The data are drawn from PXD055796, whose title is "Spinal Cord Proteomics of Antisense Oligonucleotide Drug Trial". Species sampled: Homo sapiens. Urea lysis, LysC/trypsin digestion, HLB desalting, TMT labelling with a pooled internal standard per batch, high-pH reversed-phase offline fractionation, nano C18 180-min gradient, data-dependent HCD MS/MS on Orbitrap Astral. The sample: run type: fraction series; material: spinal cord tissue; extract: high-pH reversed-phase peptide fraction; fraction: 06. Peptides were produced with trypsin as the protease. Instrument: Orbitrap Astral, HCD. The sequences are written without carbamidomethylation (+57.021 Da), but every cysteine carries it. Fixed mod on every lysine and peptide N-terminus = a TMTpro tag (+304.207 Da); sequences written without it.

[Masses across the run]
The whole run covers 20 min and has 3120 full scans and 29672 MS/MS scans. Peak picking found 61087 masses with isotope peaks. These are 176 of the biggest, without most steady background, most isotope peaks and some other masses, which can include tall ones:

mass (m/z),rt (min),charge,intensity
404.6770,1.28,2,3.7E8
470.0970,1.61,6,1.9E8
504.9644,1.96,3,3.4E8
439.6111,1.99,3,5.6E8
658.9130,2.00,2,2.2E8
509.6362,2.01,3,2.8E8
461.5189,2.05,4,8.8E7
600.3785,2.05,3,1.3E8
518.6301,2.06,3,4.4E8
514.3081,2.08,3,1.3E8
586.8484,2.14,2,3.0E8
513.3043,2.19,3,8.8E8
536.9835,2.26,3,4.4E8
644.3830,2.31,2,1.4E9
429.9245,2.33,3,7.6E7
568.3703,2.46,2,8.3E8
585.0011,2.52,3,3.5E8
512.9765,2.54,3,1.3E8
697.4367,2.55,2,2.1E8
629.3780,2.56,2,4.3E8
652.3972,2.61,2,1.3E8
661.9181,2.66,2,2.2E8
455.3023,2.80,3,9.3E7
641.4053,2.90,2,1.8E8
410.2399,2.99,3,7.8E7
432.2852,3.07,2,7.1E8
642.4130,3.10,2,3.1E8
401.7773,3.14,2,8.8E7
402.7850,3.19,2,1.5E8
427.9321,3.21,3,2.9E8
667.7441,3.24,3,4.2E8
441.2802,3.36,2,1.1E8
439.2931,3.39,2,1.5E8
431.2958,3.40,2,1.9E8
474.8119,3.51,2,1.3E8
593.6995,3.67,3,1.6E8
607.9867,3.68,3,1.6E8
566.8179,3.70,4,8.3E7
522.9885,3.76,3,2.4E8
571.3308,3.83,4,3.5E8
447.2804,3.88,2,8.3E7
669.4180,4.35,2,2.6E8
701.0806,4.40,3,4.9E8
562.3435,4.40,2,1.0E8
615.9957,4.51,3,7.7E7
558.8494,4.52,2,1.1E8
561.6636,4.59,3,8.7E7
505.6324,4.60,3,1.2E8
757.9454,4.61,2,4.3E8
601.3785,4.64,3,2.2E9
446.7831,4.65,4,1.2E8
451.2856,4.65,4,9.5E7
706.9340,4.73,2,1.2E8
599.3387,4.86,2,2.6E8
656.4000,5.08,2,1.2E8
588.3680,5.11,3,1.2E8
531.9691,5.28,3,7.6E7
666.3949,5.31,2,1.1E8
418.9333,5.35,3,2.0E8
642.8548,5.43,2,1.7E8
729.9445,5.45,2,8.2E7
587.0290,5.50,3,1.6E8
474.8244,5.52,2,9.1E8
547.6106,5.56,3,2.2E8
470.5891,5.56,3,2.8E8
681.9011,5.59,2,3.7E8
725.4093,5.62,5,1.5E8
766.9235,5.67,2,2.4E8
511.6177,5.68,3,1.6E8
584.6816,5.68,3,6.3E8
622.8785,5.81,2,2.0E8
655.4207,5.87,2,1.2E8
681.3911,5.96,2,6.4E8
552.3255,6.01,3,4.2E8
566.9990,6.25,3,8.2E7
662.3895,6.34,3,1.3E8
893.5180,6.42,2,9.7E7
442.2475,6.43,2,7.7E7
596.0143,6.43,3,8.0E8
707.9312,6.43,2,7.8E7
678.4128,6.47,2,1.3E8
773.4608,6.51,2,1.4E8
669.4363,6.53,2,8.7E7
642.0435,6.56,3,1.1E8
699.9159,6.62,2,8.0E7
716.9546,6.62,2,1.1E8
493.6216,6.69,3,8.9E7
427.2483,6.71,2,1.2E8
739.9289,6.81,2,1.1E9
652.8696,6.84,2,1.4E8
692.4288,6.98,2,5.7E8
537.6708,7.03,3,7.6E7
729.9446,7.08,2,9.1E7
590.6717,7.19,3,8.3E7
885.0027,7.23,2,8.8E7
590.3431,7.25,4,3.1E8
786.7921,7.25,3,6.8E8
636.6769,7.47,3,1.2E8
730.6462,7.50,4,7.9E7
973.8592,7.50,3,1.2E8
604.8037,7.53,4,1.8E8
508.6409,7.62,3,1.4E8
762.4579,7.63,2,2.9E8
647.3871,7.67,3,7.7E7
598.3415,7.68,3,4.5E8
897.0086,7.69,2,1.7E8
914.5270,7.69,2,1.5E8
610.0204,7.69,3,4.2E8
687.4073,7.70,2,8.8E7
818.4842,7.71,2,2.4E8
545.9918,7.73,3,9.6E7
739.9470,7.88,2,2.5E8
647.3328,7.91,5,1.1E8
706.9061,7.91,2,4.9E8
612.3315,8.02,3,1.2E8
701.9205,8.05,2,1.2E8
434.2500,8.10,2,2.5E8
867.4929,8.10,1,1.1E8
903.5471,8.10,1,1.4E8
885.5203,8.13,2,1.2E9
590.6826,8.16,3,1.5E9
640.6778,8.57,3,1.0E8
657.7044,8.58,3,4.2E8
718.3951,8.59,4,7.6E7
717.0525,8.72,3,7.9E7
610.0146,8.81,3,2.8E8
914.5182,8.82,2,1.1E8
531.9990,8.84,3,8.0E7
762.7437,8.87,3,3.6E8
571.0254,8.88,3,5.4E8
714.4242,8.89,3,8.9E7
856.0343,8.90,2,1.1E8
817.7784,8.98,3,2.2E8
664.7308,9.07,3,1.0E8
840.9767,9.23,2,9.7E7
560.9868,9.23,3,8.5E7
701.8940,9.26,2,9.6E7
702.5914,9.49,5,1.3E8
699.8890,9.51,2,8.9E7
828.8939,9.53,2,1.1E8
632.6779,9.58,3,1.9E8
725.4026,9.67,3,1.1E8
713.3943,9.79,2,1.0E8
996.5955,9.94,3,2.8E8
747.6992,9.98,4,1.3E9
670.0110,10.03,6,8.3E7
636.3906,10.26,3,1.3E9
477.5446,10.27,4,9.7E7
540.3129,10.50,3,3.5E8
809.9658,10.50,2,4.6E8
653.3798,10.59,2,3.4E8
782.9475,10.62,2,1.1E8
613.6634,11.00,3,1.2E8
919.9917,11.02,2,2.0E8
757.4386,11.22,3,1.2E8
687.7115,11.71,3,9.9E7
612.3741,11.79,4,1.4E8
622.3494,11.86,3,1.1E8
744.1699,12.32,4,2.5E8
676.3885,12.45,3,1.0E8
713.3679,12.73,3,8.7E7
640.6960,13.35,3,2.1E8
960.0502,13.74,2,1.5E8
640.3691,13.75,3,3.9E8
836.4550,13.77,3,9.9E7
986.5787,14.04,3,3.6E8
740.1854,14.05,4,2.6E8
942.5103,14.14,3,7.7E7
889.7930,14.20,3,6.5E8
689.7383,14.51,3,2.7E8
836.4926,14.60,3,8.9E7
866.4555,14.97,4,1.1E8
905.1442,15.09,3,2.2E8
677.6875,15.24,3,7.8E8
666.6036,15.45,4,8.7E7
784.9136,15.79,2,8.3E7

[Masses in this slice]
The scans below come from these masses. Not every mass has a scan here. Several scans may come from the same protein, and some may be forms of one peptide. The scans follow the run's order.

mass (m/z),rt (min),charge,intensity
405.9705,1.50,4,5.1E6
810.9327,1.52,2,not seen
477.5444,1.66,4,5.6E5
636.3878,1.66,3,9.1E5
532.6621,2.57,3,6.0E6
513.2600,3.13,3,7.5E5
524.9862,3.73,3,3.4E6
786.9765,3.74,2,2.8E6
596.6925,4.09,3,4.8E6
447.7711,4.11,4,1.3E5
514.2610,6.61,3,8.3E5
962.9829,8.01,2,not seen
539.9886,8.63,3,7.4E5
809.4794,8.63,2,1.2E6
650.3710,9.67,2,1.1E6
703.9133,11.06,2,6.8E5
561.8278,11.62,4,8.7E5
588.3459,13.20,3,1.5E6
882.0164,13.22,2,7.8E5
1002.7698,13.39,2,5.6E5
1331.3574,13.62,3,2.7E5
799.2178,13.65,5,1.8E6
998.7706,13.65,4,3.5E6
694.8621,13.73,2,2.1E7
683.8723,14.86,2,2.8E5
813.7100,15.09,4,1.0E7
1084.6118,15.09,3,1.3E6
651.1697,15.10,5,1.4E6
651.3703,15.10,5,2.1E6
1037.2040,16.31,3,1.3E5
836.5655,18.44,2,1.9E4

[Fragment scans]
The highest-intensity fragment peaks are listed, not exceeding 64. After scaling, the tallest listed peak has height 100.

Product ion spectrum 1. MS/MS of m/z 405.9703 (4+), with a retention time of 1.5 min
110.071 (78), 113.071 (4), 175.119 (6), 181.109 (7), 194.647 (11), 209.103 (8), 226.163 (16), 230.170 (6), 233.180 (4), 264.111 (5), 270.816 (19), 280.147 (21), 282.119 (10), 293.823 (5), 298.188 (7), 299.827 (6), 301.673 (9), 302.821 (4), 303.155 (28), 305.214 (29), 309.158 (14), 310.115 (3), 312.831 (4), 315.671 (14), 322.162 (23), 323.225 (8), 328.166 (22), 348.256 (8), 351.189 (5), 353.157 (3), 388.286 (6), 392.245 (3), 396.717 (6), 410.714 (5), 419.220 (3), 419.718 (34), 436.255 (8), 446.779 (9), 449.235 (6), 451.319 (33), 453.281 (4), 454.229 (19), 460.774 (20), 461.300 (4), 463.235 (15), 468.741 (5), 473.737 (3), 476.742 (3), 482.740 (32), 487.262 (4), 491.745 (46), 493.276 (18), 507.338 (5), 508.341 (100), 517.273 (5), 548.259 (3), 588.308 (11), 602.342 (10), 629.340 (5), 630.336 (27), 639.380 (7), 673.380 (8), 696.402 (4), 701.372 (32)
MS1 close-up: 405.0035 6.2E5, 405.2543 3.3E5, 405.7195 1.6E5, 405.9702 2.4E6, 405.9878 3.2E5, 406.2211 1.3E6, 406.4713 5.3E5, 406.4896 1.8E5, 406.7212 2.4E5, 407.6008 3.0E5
Fragment assignments:
- 110.07: immonium H
- 181.11: internal HA-CO
- 209.10: internal HA
- 226.16: y1++
- 264.11: internal HSG-H2O
- 280.15: b5+++
- 282.12: internal HSG
- 305.21: whole tag
- 309.16: b6+++
- 315.67: b3++
- 328.17: b7+++
- 351.19: b4++
- 353.16: internal AHSG
- 410.71: b5-H2O++
- 419.72: b5++
- 436.26: b1
- 451.32: y1
- 454.23: b6-H2O++
- 463.24: b6++
- 482.74: b7-H2O++
- 487.26: y7-H2O++
- 491.75: b7++
- 493.28: b2
- 508.34: y2
- 548.26: b8-H2O++
- 602.34: a3
- 630.34: b3
- 639.38: y3
- 673.38: a4
- 696.40: y4
- 701.37: b4
Candidate peptides:
1) MGHAHSGMGK (99%)
Protein: Synapsin-1 (SYN1, P17600)

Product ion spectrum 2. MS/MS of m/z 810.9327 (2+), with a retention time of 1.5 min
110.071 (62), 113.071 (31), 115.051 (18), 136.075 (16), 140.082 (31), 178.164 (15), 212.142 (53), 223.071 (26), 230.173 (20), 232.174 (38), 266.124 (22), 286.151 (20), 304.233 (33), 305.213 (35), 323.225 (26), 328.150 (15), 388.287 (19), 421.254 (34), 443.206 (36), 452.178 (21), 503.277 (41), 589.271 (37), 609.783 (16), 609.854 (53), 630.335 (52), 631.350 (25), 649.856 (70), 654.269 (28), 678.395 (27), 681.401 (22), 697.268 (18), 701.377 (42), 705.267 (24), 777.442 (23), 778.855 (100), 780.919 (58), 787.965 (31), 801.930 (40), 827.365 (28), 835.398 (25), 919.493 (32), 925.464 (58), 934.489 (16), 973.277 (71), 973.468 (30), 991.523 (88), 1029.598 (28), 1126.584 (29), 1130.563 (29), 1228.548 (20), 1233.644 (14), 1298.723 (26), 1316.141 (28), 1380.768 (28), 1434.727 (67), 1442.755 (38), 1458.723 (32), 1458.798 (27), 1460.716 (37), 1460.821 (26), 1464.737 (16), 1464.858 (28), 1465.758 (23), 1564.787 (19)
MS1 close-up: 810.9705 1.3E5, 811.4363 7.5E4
Fragment assignments:
- 110.07: immonium H
- 305.21: whole tag
- 630.34: b3
- 678.40: y4-H2O
- 701.38: b4
- 801.93: prec-H2O++
- 925.46: b6
- 991.52: y7
Candidate peptides:
1) MGHAHSGMGK (85%)
2) another sequence or form (15%)
Protein: Synapsin-1 (SYN1, P17600)

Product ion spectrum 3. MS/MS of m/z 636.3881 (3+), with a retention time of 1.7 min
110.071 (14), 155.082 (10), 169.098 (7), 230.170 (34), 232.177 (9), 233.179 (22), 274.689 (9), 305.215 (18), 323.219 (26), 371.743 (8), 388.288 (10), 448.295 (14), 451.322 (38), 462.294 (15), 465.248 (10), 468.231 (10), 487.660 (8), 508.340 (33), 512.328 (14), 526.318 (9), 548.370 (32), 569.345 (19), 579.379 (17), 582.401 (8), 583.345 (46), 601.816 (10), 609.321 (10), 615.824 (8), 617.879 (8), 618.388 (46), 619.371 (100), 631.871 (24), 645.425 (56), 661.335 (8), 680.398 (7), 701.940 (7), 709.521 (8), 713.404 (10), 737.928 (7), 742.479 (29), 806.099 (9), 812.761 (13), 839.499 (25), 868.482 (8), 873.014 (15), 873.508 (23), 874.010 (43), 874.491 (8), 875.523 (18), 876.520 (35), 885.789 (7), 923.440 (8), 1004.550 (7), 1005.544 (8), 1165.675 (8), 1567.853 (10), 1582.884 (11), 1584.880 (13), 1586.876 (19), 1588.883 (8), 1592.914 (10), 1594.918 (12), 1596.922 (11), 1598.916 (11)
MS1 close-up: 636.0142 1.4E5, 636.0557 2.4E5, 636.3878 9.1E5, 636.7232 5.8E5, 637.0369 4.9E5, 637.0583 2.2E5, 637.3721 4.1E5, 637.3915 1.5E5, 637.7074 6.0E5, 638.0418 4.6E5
Fragment assignments:
- 274.69: y2++
- 305.22: whole tag
- 323.22: y3++
- 371.74: y4++
- 451.32: y1
- 462.29: b3++
- 526.32: b4++
- 548.37: y2
- 583.35: b6++
- 631.87: b7++
- 645.43: y3
- 680.40: b8++
- 709.52: a1
- 742.48: y4
- 839.50: y6-NH3
- 1165.68: b6
Candidate peptides:
1) KGEQGGPPPK (99%)
Protein: Translation initiation factor eIF2B subunit delta (EIF2B4, Q9UI10)

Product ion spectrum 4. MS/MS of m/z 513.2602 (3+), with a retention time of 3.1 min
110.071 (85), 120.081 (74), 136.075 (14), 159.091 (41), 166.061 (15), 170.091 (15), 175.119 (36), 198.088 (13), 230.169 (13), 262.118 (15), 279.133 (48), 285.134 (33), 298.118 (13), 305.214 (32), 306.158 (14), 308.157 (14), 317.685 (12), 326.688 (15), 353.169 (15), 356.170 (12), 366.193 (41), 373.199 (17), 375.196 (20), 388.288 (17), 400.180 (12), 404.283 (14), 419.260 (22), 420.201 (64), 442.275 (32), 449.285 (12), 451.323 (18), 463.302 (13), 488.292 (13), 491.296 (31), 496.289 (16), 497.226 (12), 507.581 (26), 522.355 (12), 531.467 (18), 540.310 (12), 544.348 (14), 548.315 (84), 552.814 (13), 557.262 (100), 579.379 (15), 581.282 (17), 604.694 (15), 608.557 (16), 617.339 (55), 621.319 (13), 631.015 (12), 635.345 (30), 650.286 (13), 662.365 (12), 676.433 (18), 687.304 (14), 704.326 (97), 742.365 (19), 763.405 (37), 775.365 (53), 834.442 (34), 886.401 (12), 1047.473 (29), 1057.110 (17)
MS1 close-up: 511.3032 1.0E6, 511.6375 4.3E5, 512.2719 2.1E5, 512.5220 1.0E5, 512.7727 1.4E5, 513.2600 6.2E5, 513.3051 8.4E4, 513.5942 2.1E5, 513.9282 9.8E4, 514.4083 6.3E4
Fragment assignments:
- 110.07: immonium H
- 120.08: immonium F
- 159.09: immonium W
- 175.12: y1
- 279.13: y4++
- 285.13: internal FH
- 305.21: whole tag
- 306.16: y2
- 356.17: internal AFH
- 420.20: y3
- 463.30: a1
- 491.30: b1
- 507.58: prec-NH3+++
- 548.32: b2
- 557.26: y4
- 617.34: b3-H2O
- 635.35: b3
- 687.30: y5-NH3
- 704.33: y5
- 763.41: b4
- 775.37: y6
- 834.44: b5
- 886.40: y7-NH3
- 1047.47: y9
Candidate peptides:
1) WGSQAFHNMR (99%)
Protein: Cytoplasmic aconitate hydratase (ACO1, P21399)

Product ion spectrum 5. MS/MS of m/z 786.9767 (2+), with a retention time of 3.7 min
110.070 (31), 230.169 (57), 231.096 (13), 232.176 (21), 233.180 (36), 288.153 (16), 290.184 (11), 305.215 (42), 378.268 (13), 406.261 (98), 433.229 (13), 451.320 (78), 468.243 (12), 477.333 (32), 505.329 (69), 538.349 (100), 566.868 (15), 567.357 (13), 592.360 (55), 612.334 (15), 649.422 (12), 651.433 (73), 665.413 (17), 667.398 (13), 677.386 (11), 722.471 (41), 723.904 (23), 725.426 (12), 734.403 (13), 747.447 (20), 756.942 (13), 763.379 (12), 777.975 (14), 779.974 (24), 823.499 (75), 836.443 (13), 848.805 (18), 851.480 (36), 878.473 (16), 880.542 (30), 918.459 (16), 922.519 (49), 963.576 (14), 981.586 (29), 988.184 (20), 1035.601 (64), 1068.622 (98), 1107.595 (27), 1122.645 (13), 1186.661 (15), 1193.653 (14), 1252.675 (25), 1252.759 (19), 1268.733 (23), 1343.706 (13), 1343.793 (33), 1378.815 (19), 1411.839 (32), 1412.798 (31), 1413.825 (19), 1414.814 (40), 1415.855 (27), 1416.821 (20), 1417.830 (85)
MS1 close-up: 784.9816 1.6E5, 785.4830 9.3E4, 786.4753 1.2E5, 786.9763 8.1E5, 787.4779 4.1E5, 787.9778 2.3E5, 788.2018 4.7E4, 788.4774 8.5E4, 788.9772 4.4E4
Fragment assignments:
- 288.15: internal VST
- 305.22: whole tag
- 378.27: a1
- 406.26: b1
- 451.32: y1
- 477.33: a2
- 505.33: b2
- 538.35: y2
- 592.36: b3
- 651.43: y3
- 722.47: y4
- 777.98: prec-H2O++
- 851.48: b6
- 880.54: y6
- 922.52: b7
- 963.58: y7-H2O
- 981.59: y7
- 1035.60: b8
- 1068.62: y8
- 1122.65: b9
Candidate peptides:
1) TVSTGTALSK (99%)
Protein: Optineurin (OPTN, Q96CV9)

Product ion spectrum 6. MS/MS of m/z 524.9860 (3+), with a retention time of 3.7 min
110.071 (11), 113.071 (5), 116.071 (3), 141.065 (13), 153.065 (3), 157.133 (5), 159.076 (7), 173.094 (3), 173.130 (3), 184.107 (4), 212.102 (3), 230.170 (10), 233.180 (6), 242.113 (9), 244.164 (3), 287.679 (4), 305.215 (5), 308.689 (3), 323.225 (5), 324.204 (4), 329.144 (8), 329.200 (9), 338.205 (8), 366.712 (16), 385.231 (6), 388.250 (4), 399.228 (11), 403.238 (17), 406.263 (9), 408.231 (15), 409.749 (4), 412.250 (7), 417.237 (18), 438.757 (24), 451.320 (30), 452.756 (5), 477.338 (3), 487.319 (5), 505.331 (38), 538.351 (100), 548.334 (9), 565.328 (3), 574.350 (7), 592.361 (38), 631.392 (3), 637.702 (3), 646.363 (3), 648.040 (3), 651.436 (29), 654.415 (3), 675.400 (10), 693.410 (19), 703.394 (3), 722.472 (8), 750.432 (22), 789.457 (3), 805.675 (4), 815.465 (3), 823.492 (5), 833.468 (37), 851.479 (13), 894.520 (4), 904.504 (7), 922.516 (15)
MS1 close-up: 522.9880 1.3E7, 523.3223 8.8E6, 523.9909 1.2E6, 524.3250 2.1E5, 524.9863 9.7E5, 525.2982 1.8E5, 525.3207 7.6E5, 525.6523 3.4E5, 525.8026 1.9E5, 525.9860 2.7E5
Same neutral mass as scan 5, in a different charge state and at about the same time. Shared peaks include scan 5's b2, b3, b6, b7, y1, y2, y3 and y4.
Fragment assignments:
- 141.07: internal TG-H2O
- 159.08: internal TG
- 305.22: whole tag
- 406.26: b1
- 451.32: y1
- 477.34: a2
- 487.32: b2-H2O
- 505.33: b2
- 538.35: y2
- 574.35: b3-H2O
- 592.36: b3
- 651.44: y3
- 675.40: b4-H2O
- 693.41: b4
- 722.47: y4
- 750.43: b5
- 833.47: b6-H2O
- 851.48: b6
- 894.52: a7
- 904.50: b7-H2O
- 922.52: b7
Candidate peptides:
1) TVSTGTALSK (99%)
Protein: Optineurin (OPTN, Q96CV9)

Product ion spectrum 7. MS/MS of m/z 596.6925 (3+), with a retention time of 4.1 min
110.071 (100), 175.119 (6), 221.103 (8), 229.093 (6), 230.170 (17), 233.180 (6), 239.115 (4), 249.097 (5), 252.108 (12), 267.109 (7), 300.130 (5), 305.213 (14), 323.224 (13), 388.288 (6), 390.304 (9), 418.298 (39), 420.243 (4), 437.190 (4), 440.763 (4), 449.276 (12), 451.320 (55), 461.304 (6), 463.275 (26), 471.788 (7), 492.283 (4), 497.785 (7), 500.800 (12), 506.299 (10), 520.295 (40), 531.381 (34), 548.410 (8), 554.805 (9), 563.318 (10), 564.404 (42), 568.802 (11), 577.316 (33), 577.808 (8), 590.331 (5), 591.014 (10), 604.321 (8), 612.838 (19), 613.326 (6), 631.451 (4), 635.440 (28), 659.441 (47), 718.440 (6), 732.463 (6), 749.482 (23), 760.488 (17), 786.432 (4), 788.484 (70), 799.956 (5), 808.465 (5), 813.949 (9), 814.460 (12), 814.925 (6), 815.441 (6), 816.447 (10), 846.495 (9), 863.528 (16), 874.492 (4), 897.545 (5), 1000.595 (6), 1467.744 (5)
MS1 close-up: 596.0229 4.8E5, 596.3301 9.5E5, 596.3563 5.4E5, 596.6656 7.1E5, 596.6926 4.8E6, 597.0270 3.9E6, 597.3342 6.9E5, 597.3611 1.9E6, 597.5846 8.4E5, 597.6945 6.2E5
Fragment assignments:
- 110.07: immonium H
- 229.09: internal NN
- 239.12: internal EH-CO
- 249.10: internal EH-H2O
- 252.11: internal HN
- 267.11: internal EH
- 300.13: internal NNA
- 305.21: whole tag
- 390.30: a1
- 418.30: b1
- 437.19: internal HNNA
- 451.32: y1
- 463.28: b5++
- 492.28: y6-NH3++
- 500.80: y6++
- 520.30: b6++
- 531.38: b2
- 564.40: y2
- 568.80: b7-NH3++
- 577.32: b7++
- 591.01: prec-NH3+++
- 604.32: b8-NH3++
- 612.84: b8++
- 631.45: a3
- 635.44: y3
- 659.44: b3
- 732.46: y4-NH3
- 749.48: y4
- 760.49: a4
- 788.48: b4
- 846.50: y5-NH3
- 863.53: y5
- 1000.60: y6
Candidate peptides:
1) LLQEHNNALK (99%)
Protein: Optineurin (OPTN, Q96CV9)

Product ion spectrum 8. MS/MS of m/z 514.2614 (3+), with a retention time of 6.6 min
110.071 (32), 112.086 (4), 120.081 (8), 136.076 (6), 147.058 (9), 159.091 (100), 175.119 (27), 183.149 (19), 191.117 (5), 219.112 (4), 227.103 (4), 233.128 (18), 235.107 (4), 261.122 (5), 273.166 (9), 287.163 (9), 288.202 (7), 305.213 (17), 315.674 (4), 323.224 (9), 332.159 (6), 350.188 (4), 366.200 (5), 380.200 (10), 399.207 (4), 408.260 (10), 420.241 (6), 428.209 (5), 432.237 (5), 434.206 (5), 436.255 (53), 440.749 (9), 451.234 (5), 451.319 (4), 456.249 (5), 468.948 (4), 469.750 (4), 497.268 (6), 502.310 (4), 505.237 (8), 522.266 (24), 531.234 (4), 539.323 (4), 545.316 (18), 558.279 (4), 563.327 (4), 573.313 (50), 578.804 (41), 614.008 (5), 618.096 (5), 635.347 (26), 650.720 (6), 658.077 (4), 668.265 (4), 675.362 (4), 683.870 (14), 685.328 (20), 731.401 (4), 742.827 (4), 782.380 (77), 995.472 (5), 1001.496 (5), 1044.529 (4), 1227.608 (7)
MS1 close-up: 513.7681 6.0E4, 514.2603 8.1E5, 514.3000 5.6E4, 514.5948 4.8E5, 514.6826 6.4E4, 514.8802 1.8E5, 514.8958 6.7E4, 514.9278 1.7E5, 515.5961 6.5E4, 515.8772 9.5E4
Fragment assignments:
- 110.07: immonium H
- 112.09: immonium R-NH3
- 120.08: immonium F
- 136.08: immonium Y
- 159.09: immonium W
- 175.12: y1
- 191.12: internal AF-CO
- 219.11: internal AF
- 233.13: internal PY-CO
- 235.11: internal YA
- 261.12: internal PY
- 287.16: b2++
- 305.21: whole tag
- 332.16: internal PYA
- 380.20: b3++
- 408.26: a1
- 434.21: y3-NH3
- 436.26: b1
- 451.23: y3
- 505.24: y4-NH3
- 522.27: y4
- 545.32: a2
- 573.31: b2
- 685.33: y5
- 731.40: a3
- 782.38: y6
- 1001.50: b5-H2O
Candidate peptides:
1) MHWPYAFER (99%)
Protein: Aldo-keto reductase family 1 member A1 (AKR1A1, P14550)

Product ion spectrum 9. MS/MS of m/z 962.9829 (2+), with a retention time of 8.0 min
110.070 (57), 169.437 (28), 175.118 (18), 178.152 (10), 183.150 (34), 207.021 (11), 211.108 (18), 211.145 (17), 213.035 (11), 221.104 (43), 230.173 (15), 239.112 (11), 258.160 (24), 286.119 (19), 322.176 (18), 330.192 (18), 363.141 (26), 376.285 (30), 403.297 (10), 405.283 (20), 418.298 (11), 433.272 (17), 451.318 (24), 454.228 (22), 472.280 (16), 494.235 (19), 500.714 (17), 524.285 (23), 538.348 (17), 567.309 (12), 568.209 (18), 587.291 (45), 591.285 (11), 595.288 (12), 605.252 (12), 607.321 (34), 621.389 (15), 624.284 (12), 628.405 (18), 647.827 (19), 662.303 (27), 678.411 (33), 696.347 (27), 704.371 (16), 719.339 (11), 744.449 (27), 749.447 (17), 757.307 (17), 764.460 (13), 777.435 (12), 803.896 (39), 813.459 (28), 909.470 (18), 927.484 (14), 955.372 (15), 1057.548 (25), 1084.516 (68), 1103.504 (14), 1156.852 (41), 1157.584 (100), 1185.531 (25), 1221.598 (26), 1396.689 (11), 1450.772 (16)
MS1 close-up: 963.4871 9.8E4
Fragment assignments: none
Candidate peptides: not identified

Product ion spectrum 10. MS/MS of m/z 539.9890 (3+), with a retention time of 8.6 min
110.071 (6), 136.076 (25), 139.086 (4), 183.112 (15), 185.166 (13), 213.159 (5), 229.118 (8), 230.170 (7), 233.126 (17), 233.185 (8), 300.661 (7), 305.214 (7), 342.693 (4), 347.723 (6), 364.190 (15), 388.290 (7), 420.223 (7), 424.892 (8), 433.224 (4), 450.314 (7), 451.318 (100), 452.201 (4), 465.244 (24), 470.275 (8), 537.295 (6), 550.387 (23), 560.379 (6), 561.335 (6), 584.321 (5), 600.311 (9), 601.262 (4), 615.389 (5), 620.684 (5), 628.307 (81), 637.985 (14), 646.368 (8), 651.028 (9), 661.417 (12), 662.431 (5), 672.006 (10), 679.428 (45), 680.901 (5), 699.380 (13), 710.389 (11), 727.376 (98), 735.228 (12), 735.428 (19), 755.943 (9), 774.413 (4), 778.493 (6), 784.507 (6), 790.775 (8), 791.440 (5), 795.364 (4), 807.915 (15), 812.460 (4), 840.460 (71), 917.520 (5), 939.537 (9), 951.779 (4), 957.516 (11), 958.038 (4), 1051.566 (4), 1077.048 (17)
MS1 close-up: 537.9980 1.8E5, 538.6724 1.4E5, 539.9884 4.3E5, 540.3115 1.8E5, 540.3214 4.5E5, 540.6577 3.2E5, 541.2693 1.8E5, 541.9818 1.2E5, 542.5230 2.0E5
Fragment assignments:
- 136.08: immonium Y
- 185.17: internal VL-CO
- 213.16: internal VL
- 229.12: internal VE
- 305.21: whole tag
- 451.32: y1
- 465.24: b1
- 550.39: y2
- 600.31: a2
- 628.31: b2
- 661.42: y3-H2O
- 679.43: y3
- 699.38: a3
- 727.38: b3
- 778.49: y4
- 812.46: a4
- 840.46: b4
- 939.54: b5
Candidate peptides:
1) CYVLVEVK (99%)
Protein: Unconventional myosin-IXb (MYO9B, Q13459)

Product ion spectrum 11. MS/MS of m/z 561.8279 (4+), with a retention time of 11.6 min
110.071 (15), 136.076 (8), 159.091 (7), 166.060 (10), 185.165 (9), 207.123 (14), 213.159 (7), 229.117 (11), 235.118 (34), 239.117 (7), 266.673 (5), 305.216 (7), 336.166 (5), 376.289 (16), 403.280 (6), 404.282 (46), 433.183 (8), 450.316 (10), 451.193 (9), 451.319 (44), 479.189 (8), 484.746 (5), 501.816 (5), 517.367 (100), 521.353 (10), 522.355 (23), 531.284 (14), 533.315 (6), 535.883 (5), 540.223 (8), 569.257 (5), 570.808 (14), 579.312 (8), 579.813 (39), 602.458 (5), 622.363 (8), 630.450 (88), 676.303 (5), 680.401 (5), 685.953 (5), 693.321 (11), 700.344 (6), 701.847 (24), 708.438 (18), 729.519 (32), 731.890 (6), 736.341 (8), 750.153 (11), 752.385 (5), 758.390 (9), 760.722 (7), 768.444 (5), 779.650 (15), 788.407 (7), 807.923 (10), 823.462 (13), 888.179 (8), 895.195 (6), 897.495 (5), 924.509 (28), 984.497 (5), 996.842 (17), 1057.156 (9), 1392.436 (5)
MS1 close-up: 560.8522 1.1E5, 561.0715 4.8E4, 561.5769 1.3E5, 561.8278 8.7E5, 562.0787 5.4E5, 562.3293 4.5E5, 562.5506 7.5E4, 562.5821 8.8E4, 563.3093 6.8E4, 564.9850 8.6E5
Fragment assignments:
- 110.07: immonium H
- 159.09: immonium W
- 185.17: internal LV-CO
- 207.12: internal PH-CO
- 213.16: internal LV
- 229.12: internal ID
- 235.12: internal PH
- 305.22: whole tag
- 336.17: internal PHT
- 376.29: a1
- 404.28: b1
- 451.19: internal PHTD
- 451.32: y1
- 479.19: internal DEPH
- 517.37: b2
- 522.36: y2
- 531.28: y6++
- 540.22: internal HTDW
- 570.81: y7-H2O++
- 579.81: y7++
- 602.46: a3
- 630.45: b3
- 701.85: y9++
- 708.44: y3
- 729.52: b4
- 758.39: y10++
- 807.92: y11++
- 823.46: y4
- 897.50: b13++
- 924.51: y5
Candidate peptides:
1) VLLVIDEPHTDWAK (99%)
Protein: Synapsin-1 (SYN1, P17600)

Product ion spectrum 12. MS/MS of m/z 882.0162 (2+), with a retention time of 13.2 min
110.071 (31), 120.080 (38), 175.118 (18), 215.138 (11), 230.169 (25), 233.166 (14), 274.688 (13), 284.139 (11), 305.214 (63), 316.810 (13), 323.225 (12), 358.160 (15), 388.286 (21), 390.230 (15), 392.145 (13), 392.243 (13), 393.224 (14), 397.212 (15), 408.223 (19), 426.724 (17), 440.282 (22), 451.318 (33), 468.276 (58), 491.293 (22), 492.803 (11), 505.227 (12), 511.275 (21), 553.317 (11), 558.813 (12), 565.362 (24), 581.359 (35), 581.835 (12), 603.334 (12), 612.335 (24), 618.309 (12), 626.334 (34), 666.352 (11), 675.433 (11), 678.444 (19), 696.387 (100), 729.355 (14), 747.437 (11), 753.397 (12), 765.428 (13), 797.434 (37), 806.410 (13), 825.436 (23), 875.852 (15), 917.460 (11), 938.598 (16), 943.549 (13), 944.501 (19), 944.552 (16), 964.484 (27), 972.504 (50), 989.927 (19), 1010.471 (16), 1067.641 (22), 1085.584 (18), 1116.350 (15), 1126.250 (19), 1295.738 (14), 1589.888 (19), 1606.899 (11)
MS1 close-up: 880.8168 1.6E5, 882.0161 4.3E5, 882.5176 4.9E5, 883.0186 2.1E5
Fragment assignments:
- 120.08: immonium F
- 305.21: whole tag
- 358.16: internal LDE
- 392.15: internal DEF
- 440.28: a1
- 451.32: y1
- 468.28: b1
- 505.23: internal LDEF
- 565.36: y2
- 581.36: b2
- 678.44: y3
- 696.39: b3
- 797.43: a4
- 825.44: b4
- 938.60: y5
- 944.50: a5
- 972.50: b5
- 1067.64: y6
- 1085.58: b6
- 1295.74: y8
Candidate peptides:
1) YLDEFLLNK (99%)
Protein: Unconventional myosin-IXb (MYO9B, Q13459)

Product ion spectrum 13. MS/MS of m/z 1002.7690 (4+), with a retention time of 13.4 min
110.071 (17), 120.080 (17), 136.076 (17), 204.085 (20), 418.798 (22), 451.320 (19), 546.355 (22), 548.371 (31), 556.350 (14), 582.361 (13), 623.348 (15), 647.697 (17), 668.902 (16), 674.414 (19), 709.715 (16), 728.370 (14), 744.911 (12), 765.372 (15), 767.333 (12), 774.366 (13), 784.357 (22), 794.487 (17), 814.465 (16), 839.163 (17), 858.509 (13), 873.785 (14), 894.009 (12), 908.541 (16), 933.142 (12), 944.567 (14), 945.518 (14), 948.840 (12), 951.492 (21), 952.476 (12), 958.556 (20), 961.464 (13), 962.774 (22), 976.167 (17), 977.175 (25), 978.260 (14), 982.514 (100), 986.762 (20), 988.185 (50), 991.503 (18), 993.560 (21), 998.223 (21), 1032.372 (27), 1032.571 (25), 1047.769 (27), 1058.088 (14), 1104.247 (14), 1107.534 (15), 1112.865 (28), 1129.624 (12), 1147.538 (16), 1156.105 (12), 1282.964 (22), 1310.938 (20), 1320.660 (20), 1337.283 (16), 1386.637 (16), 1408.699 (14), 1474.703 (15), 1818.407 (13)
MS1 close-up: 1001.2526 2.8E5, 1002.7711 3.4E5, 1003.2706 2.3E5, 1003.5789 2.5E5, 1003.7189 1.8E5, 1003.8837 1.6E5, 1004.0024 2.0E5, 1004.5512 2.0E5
Fragment assignments:
- 110.07: immonium H
- 120.08: immonium F
- 136.08: immonium Y
- 418.80: b2++
- 767.33: y6-NH3
- 784.36: y6
- 858.51: b11++
- 1147.54: y9
- 1386.64: y23-NH3++
- 1474.70: y12
Candidate peptides:
1) KVPDGLPSALEQLYM(+15.99)EHNNVYTVPDSYFR picked at isotope +1 (55%)
2) another sequence or form (45%)
Protein: Fibromodulin (FMOD, Q06828), if the peptide is right

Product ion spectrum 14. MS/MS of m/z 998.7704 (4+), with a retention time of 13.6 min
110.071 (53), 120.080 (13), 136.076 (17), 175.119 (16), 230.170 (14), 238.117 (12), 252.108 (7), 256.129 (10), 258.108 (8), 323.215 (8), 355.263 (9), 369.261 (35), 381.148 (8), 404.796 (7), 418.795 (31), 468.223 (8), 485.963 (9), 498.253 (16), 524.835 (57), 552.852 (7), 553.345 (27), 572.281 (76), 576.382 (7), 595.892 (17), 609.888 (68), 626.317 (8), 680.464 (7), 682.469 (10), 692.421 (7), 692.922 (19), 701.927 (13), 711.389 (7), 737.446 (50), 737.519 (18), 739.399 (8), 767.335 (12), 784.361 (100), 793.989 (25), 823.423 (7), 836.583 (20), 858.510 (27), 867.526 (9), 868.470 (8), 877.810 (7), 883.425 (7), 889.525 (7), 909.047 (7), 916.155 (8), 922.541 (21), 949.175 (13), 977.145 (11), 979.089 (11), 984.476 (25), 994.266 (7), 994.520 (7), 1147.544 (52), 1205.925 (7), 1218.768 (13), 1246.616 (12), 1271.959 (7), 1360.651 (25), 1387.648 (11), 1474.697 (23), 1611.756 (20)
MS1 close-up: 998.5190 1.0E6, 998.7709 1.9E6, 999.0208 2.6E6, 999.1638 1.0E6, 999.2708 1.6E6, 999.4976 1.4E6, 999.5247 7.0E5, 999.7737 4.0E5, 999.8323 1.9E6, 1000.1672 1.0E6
Fragment assignments:
- 110.07: immonium H
- 120.08: immonium F
- 136.08: immonium Y
- 175.12: y1
- 238.12: internal PSA-H2O
- 252.11: internal HN
- 256.13: internal PSA
- 258.11: internal EQ
- 369.26: b1++
- 381.15: internal EHN
- 418.80: b2++
- 468.22: y3-NH3
- 498.25: internal PSALE
- 524.84: b4++
- 553.35: b5++
- 572.28: y4
- 609.89: b6++
- 626.32: internal PSALEQ
- 692.92: b8-H2O++
- 701.93: b8++
- 737.45: b9++
- 737.52: b1
- 767.34: y6-NH3
- 784.36: y6
- 793.99: b10++
- 836.58: b2
- 858.51: b11++
- 877.81: b18+++
- 883.43: y7
- 922.54: b12++
- 979.09: b13++
- 984.48: y8
- 994.27: prec-NH3++++
- 994.52: prec-NH3++++ isotope
- 1147.54: y9
- 1218.77: b6
- 1246.62: y10
- 1360.65: y11
- 1474.70: y12
- 1611.76: y13
Candidate peptides:
1) KVPDGLPSALEQLYMEHNNVYTVPDSYFR picked at isotope +1 (99%)
Protein: Fibromodulin (FMOD, Q06828)

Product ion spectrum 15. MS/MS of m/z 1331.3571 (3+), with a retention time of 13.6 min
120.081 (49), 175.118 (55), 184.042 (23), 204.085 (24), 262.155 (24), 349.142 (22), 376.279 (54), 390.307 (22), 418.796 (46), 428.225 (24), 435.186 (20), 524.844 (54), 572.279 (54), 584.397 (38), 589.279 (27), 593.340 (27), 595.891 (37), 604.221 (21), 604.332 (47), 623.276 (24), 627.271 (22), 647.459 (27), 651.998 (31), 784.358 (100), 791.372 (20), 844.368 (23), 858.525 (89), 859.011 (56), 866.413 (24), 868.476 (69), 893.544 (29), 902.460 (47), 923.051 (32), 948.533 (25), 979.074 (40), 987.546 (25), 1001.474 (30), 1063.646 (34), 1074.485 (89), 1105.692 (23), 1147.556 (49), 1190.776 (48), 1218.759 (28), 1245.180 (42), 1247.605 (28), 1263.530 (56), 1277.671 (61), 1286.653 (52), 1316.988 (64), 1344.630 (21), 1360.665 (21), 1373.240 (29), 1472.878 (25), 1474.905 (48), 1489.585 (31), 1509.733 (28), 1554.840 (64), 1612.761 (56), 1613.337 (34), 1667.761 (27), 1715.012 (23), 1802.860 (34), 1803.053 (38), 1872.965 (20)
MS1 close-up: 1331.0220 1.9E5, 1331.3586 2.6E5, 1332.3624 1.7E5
Fragment assignments:
- 120.08: immonium F
- 175.12: y1
- 418.80: b2++
- 524.84: b4++
- 572.28: y4
- 784.36: y6
- 858.53: b11++
- 866.41: y7-NH3
- 979.07: b13++
- 1074.49: y17++
- 1105.69: b5
- 1147.56: y9
- 1190.78: a6
- 1218.76: b6
- 1360.67: y11
- 1373.24: b19++
- 1554.84: b22++
Candidate peptides:
1) KVPDGLPSALEQLYMEHNNVYTVPDSYFR picked at isotope +1 (98%)
Protein: Fibromodulin (FMOD, Q06828)

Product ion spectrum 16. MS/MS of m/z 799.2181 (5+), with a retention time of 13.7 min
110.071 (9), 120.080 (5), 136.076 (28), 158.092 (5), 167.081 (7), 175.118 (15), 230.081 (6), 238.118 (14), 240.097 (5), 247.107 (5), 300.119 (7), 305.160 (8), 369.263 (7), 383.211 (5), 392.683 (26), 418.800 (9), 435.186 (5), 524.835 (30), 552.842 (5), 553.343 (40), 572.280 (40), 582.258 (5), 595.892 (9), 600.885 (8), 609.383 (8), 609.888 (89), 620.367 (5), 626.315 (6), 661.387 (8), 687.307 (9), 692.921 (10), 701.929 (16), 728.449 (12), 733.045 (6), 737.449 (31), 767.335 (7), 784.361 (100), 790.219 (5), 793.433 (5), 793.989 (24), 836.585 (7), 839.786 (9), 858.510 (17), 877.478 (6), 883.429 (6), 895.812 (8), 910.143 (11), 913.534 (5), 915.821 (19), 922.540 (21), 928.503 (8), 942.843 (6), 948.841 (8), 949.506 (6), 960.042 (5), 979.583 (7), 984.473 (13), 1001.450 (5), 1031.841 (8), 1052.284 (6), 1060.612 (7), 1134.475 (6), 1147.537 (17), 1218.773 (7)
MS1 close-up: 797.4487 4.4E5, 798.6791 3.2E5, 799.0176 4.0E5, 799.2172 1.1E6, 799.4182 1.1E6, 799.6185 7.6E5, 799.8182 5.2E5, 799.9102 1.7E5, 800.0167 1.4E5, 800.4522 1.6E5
Fragment assignments:
- 110.07: immonium H
- 120.08: immonium F
- 136.08: immonium Y
- 158.09: y1-NH3
- 175.12: y1
- 300.12: internal PDS
- 305.16: y2-NH3
- 369.26: b1++
- 392.68: y6++
- 418.80: b2++
- 524.84: b4++
- 553.34: b5++
- 572.28: y4
- 600.89: b6-H2O++
- 609.89: b6++
- 626.32: internal PSALEQ
- 687.31: y5
- 692.92: b8-H2O++
- 701.93: b8++
- 728.45: b9-H2O++
- 737.45: b9++
- 767.34: y6-NH3
- 784.36: y6
- 793.99: b10++
- 836.59: b2
- 839.79: b17+++
- 858.51: b11++
- 883.43: y7
- 913.53: b12-H2O++
- 915.82: b19+++
- 922.54: b12++
- 948.84: b20+++
- 984.47: y8
- 1060.61: b14++
- 1147.54: y9
- 1218.77: b6
Candidate peptides:
1) KVPDGLPSALEQLYMEHNNVYTVPDSYFR picked at isotope +1 (98%)
Protein: Fibromodulin (FMOD, Q06828)

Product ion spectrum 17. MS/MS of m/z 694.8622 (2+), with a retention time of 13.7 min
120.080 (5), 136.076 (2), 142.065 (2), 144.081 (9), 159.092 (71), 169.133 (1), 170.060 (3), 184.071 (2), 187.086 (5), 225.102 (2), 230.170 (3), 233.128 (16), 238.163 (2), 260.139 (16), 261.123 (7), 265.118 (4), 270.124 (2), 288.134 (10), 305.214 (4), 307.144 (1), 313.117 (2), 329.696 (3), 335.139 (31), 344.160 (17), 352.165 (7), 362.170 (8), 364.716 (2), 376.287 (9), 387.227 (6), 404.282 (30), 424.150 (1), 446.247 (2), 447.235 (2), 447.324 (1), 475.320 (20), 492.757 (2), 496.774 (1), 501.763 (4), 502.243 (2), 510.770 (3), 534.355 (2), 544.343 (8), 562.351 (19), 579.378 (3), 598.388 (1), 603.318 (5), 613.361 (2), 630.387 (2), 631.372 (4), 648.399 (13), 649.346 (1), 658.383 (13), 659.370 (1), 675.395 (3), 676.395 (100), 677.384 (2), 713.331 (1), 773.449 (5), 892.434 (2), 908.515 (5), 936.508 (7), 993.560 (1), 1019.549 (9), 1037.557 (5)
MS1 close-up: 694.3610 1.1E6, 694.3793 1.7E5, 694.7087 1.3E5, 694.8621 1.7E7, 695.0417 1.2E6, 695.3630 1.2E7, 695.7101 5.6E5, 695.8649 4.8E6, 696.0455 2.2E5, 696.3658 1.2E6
Fragment assignments: none
Candidate peptides: none found

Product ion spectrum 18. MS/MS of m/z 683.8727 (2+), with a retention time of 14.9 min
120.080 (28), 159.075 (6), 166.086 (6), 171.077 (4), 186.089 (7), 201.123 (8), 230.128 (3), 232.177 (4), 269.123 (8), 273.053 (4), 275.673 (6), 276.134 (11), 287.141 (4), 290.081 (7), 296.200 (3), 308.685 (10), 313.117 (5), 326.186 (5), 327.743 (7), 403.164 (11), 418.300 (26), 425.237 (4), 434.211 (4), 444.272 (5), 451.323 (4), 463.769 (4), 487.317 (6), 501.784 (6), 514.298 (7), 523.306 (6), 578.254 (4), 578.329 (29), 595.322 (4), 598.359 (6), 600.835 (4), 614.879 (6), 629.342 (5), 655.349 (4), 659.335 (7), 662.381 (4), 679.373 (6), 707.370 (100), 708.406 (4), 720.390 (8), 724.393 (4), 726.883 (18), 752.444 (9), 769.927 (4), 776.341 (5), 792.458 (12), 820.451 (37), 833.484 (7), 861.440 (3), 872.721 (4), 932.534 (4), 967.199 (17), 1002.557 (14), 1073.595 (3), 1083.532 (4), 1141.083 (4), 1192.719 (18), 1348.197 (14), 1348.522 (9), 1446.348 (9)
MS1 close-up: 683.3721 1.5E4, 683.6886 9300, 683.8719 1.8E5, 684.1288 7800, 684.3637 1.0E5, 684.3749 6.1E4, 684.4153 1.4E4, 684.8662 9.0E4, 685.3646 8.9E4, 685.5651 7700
Fragment assignments:
- 120.08: immonium F
- 166.09: y1
- 269.12: internal S(-18.01)AQ
- 276.13: y2-H2O
- 290.08: internal CE
- 403.16: internal CEL
- 418.30: b1
- 425.24: internal ELLS(-18.01)
- 578.33: b2
- 679.37: a3
- 707.37: b3
- 792.46: a4
- 820.45: b4
- 1002.56: b6
- 1073.60: b7
Candidate peptides:
1) LCELLS(-18.01)AQF (90%)
Protein: AP-2 complex subunit alpha-2 (AP2A2, O94973)

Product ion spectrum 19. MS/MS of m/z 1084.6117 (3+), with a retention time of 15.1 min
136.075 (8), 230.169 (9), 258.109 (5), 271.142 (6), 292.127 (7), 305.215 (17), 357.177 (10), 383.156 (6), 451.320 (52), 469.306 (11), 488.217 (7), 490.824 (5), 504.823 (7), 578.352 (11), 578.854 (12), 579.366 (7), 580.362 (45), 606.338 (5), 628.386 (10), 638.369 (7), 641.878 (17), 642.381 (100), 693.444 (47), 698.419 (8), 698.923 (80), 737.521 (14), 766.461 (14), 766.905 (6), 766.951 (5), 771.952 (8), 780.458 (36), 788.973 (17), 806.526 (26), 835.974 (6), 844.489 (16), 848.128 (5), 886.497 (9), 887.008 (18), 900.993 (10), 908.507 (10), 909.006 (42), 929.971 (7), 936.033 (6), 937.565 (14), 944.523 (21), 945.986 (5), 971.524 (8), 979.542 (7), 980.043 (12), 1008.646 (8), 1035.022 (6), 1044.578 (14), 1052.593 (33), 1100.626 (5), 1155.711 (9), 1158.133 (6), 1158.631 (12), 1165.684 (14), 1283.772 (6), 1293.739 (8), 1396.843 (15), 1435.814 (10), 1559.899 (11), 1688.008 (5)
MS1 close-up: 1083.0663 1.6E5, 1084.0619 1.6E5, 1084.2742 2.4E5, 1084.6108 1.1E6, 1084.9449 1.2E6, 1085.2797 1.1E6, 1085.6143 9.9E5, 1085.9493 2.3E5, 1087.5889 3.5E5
Fragment assignments:
- 136.08: immonium Y
- 258.11: internal QE
- 271.14: internal AAQ
- 292.13: internal YQ
- 305.22: whole tag
- 357.18: internal QLD
- 451.32: y1
- 469.31: b3++
- 488.22: internal QLDM
- 504.82: b4++
- 578.35: b5++
- 578.85: b5++ isotope
- 580.36: y2
- 638.37: y8-H2O++
- 642.38: b6++
- 693.44: y3
- 698.92: b7++
- 737.52: b1
- 771.95: b8-NH3++
- 780.46: b8++
- 806.53: y4
- 835.97: b9-NH3++
- 844.49: b9++
- 909.01: b10++
- 937.57: y5
- 944.52: b11++
- 971.52: b12-NH3++
- 980.04: b12++
- 1008.65: b4
- 1052.59: y6
- 1100.63: b14++
- 1155.71: b5
- 1158.13: b15++
- 1158.63: b15++ isotope
- 1165.68: y7
- 1283.77: b6
- 1293.74: y8
- 1396.84: b7
- 1435.81: y10
- 1559.90: b8
Candidate peptides:
1) KAEAFQLYQEAAQLDMLLEK (99%)
Protein: Flotillin-1 (FLOT1, O75955)

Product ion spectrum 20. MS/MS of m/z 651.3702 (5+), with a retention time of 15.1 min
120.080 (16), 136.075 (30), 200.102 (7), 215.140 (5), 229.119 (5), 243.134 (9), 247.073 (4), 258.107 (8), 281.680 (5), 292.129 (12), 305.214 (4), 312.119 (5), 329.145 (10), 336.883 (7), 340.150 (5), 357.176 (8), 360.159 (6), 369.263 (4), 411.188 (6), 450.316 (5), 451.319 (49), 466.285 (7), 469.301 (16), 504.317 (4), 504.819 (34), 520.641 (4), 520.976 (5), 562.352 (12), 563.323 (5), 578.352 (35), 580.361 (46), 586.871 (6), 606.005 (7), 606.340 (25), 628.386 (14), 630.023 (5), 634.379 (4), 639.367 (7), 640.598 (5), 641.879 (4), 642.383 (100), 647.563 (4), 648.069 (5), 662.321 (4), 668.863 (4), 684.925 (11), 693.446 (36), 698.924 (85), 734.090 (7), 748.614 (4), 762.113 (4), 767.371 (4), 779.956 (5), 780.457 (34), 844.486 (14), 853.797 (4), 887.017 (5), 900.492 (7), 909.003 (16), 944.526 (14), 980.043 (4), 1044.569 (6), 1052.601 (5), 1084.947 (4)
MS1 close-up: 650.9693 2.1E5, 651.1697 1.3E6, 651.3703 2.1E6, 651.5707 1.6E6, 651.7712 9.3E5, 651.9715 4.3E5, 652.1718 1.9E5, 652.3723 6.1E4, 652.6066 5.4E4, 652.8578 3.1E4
Fragment assignments:
- 120.08: immonium F
- 136.08: immonium Y
- 200.10: internal AQ
- 215.14: internal LE-CO
- 229.12: internal LD
- 243.13: internal LE
- 247.07: internal DM
- 258.11: internal QE
- 281.68: y2-H2O++
- 292.13: internal YQ
- 305.21: whole tag
- 329.15: internal QEA
- 357.18: internal QLD
- 360.16: internal LDM
- 369.26: b1++
- 451.32: y1
- 469.30: b3++
- 504.82: b4++
- 562.35: y2-H2O
- 578.35: b5++
- 580.36: y2
- 642.38: b6++
- 647.56: prec-H2O^5
- 693.45: y3
- 698.92: b7++
- 780.46: b8++
- 844.49: b9++
- 900.49: b10-NH3++
- 909.00: b10++
- 944.53: b11++
- 980.04: b12++
- 1052.60: y6
Candidate peptides:
1) KAEAFQLYQEAAQLDMLLEK picked at isotope +1 (99%)
Protein: Flotillin-1 (FLOT1, O75955)

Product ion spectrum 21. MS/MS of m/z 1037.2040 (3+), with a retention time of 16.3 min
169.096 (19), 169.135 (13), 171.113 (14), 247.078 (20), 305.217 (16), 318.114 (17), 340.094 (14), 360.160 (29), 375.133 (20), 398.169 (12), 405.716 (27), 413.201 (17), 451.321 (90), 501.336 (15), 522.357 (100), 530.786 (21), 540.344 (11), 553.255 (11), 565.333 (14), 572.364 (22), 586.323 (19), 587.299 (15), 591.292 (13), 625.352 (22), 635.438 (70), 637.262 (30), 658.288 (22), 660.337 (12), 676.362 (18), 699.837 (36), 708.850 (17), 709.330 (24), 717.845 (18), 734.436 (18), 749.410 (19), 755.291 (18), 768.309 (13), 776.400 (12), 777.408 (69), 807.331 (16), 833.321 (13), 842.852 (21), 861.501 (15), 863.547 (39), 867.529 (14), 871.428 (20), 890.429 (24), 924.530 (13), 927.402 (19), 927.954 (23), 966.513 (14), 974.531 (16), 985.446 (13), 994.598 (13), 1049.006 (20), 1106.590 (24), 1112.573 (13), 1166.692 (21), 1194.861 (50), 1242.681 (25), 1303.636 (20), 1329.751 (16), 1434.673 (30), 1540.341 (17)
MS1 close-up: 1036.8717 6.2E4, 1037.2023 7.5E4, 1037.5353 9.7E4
Fragment assignments:
- 305.22: whole tag
- 318.11: internal AMD
- 360.16: internal DML
- 375.13: internal MQD
- 451.32: y1
- 522.36: y2
- 635.44: y3
- 658.29: internal PVSMQD
- 676.36: b4
- 749.41: a5
- 777.41: b5
- 863.55: y5
- 994.60: y6
- 1166.69: y8
- 1329.75: y9
- 1434.67: b11
Candidate peptides:
1) ADGQTPVSMQDMLTYTAMDILAK picked at isotope +1 (90%)
Protein: Cholesterol 24-hydroxylase (CYP46A1, Q9Y6A2)

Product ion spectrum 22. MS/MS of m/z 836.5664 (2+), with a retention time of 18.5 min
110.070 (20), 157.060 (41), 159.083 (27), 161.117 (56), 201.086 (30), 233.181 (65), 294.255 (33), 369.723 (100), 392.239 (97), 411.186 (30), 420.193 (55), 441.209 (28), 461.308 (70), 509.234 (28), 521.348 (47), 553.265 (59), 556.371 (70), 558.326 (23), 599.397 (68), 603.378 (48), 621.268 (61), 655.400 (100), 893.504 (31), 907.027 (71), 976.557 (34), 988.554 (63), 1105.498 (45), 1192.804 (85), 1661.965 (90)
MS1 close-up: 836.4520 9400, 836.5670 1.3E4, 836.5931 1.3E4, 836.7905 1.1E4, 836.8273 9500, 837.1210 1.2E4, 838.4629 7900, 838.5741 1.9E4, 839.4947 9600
Fragment assignments: none
Candidate peptides: unassigned

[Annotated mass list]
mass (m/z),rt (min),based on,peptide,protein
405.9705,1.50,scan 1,MGHAHSGMGK,SYN1
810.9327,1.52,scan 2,MGHAHSGMGK,SYN1
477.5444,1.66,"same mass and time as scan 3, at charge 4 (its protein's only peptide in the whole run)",KGEQGGPPPK,EIF2B4 (rests on one peptide)
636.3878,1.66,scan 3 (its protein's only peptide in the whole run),KGEQGGPPPK,EIF2B4 (rests on one peptide)
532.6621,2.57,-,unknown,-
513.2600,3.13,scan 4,WGSQAFHNMR,ACO1
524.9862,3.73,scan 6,TVSTGTALSK,OPTN
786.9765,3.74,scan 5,TVSTGTALSK,OPTN
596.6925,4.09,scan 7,LLQEHNNALK,OPTN
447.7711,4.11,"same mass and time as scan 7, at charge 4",LLQEHNNALK,OPTN
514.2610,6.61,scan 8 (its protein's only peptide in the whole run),MHWPYAFER,AKR1A1 (rests on one peptide)
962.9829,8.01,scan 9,unknown,-
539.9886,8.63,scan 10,CYVLVEVK,MYO9B
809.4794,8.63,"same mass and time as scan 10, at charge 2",CYVLVEVK,MYO9B
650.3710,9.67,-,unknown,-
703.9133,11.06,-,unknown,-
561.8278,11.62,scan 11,VLLVIDEPHTDWAK,SYN1
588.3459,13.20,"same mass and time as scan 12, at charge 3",YLDEFLLNK,MYO9B
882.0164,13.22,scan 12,YLDEFLLNK,MYO9B
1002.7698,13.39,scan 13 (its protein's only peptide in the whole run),KVPDGLPSALEQLYM(+15.99)EHNNVYTVPDSYFR picked at isotope +1 (uncertain),"FMOD, if the peptide is right (rests on one peptide)"
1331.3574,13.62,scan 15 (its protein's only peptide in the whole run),KVPDGLPSALEQLYMEHNNVYTVPDSYFR picked at isotope +1,FMOD (rests on one peptide)
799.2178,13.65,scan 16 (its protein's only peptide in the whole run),KVPDGLPSALEQLYMEHNNVYTVPDSYFR picked at isotope +1,FMOD (rests on one peptide)
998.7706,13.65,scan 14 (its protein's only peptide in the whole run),KVPDGLPSALEQLYMEHNNVYTVPDSYFR picked at isotope +1,FMOD (rests on one peptide)
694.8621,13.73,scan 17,unknown,-
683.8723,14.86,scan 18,LCELLS(-18.01)AQF,AP2A2
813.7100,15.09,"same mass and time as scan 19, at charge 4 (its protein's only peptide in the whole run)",KAEAFQLYQEAAQLDMLLEK,FLOT1 (rests on one peptide)
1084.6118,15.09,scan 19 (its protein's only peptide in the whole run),KAEAFQLYQEAAQLDMLLEK,FLOT1 (rests on one peptide)
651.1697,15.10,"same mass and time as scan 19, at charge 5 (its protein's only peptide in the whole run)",KAEAFQLYQEAAQLDMLLEK,FLOT1 (rests on one peptide)
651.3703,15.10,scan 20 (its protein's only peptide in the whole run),KAEAFQLYQEAAQLDMLLEK picked at isotope +1,FLOT1 (rests on one peptide)
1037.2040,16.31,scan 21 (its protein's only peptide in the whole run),ADGQTPVSMQDMLTYTAMDILAK picked at isotope +1,CYP46A1 (rests on one peptide)
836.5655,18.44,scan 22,unknown,-

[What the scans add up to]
- Scans 1, 2 and 11: 2 peptides of Synapsin-1 (SYN1, P17600). These scans cover residues 115-128 and 270-279 of its 705 residues.
- Scans 5, 6 and 7: 2 peptides of Optineurin (OPTN, Q96CV9). These scans cover residues 204-213 and 396-405 of its 577 residues.
- Scans 10 and 12: 2 peptides of Unconventional myosin-IXb (MYO9B, Q13459). These scans cover residues 62-69 and 1513-1521 of its 2157 residues.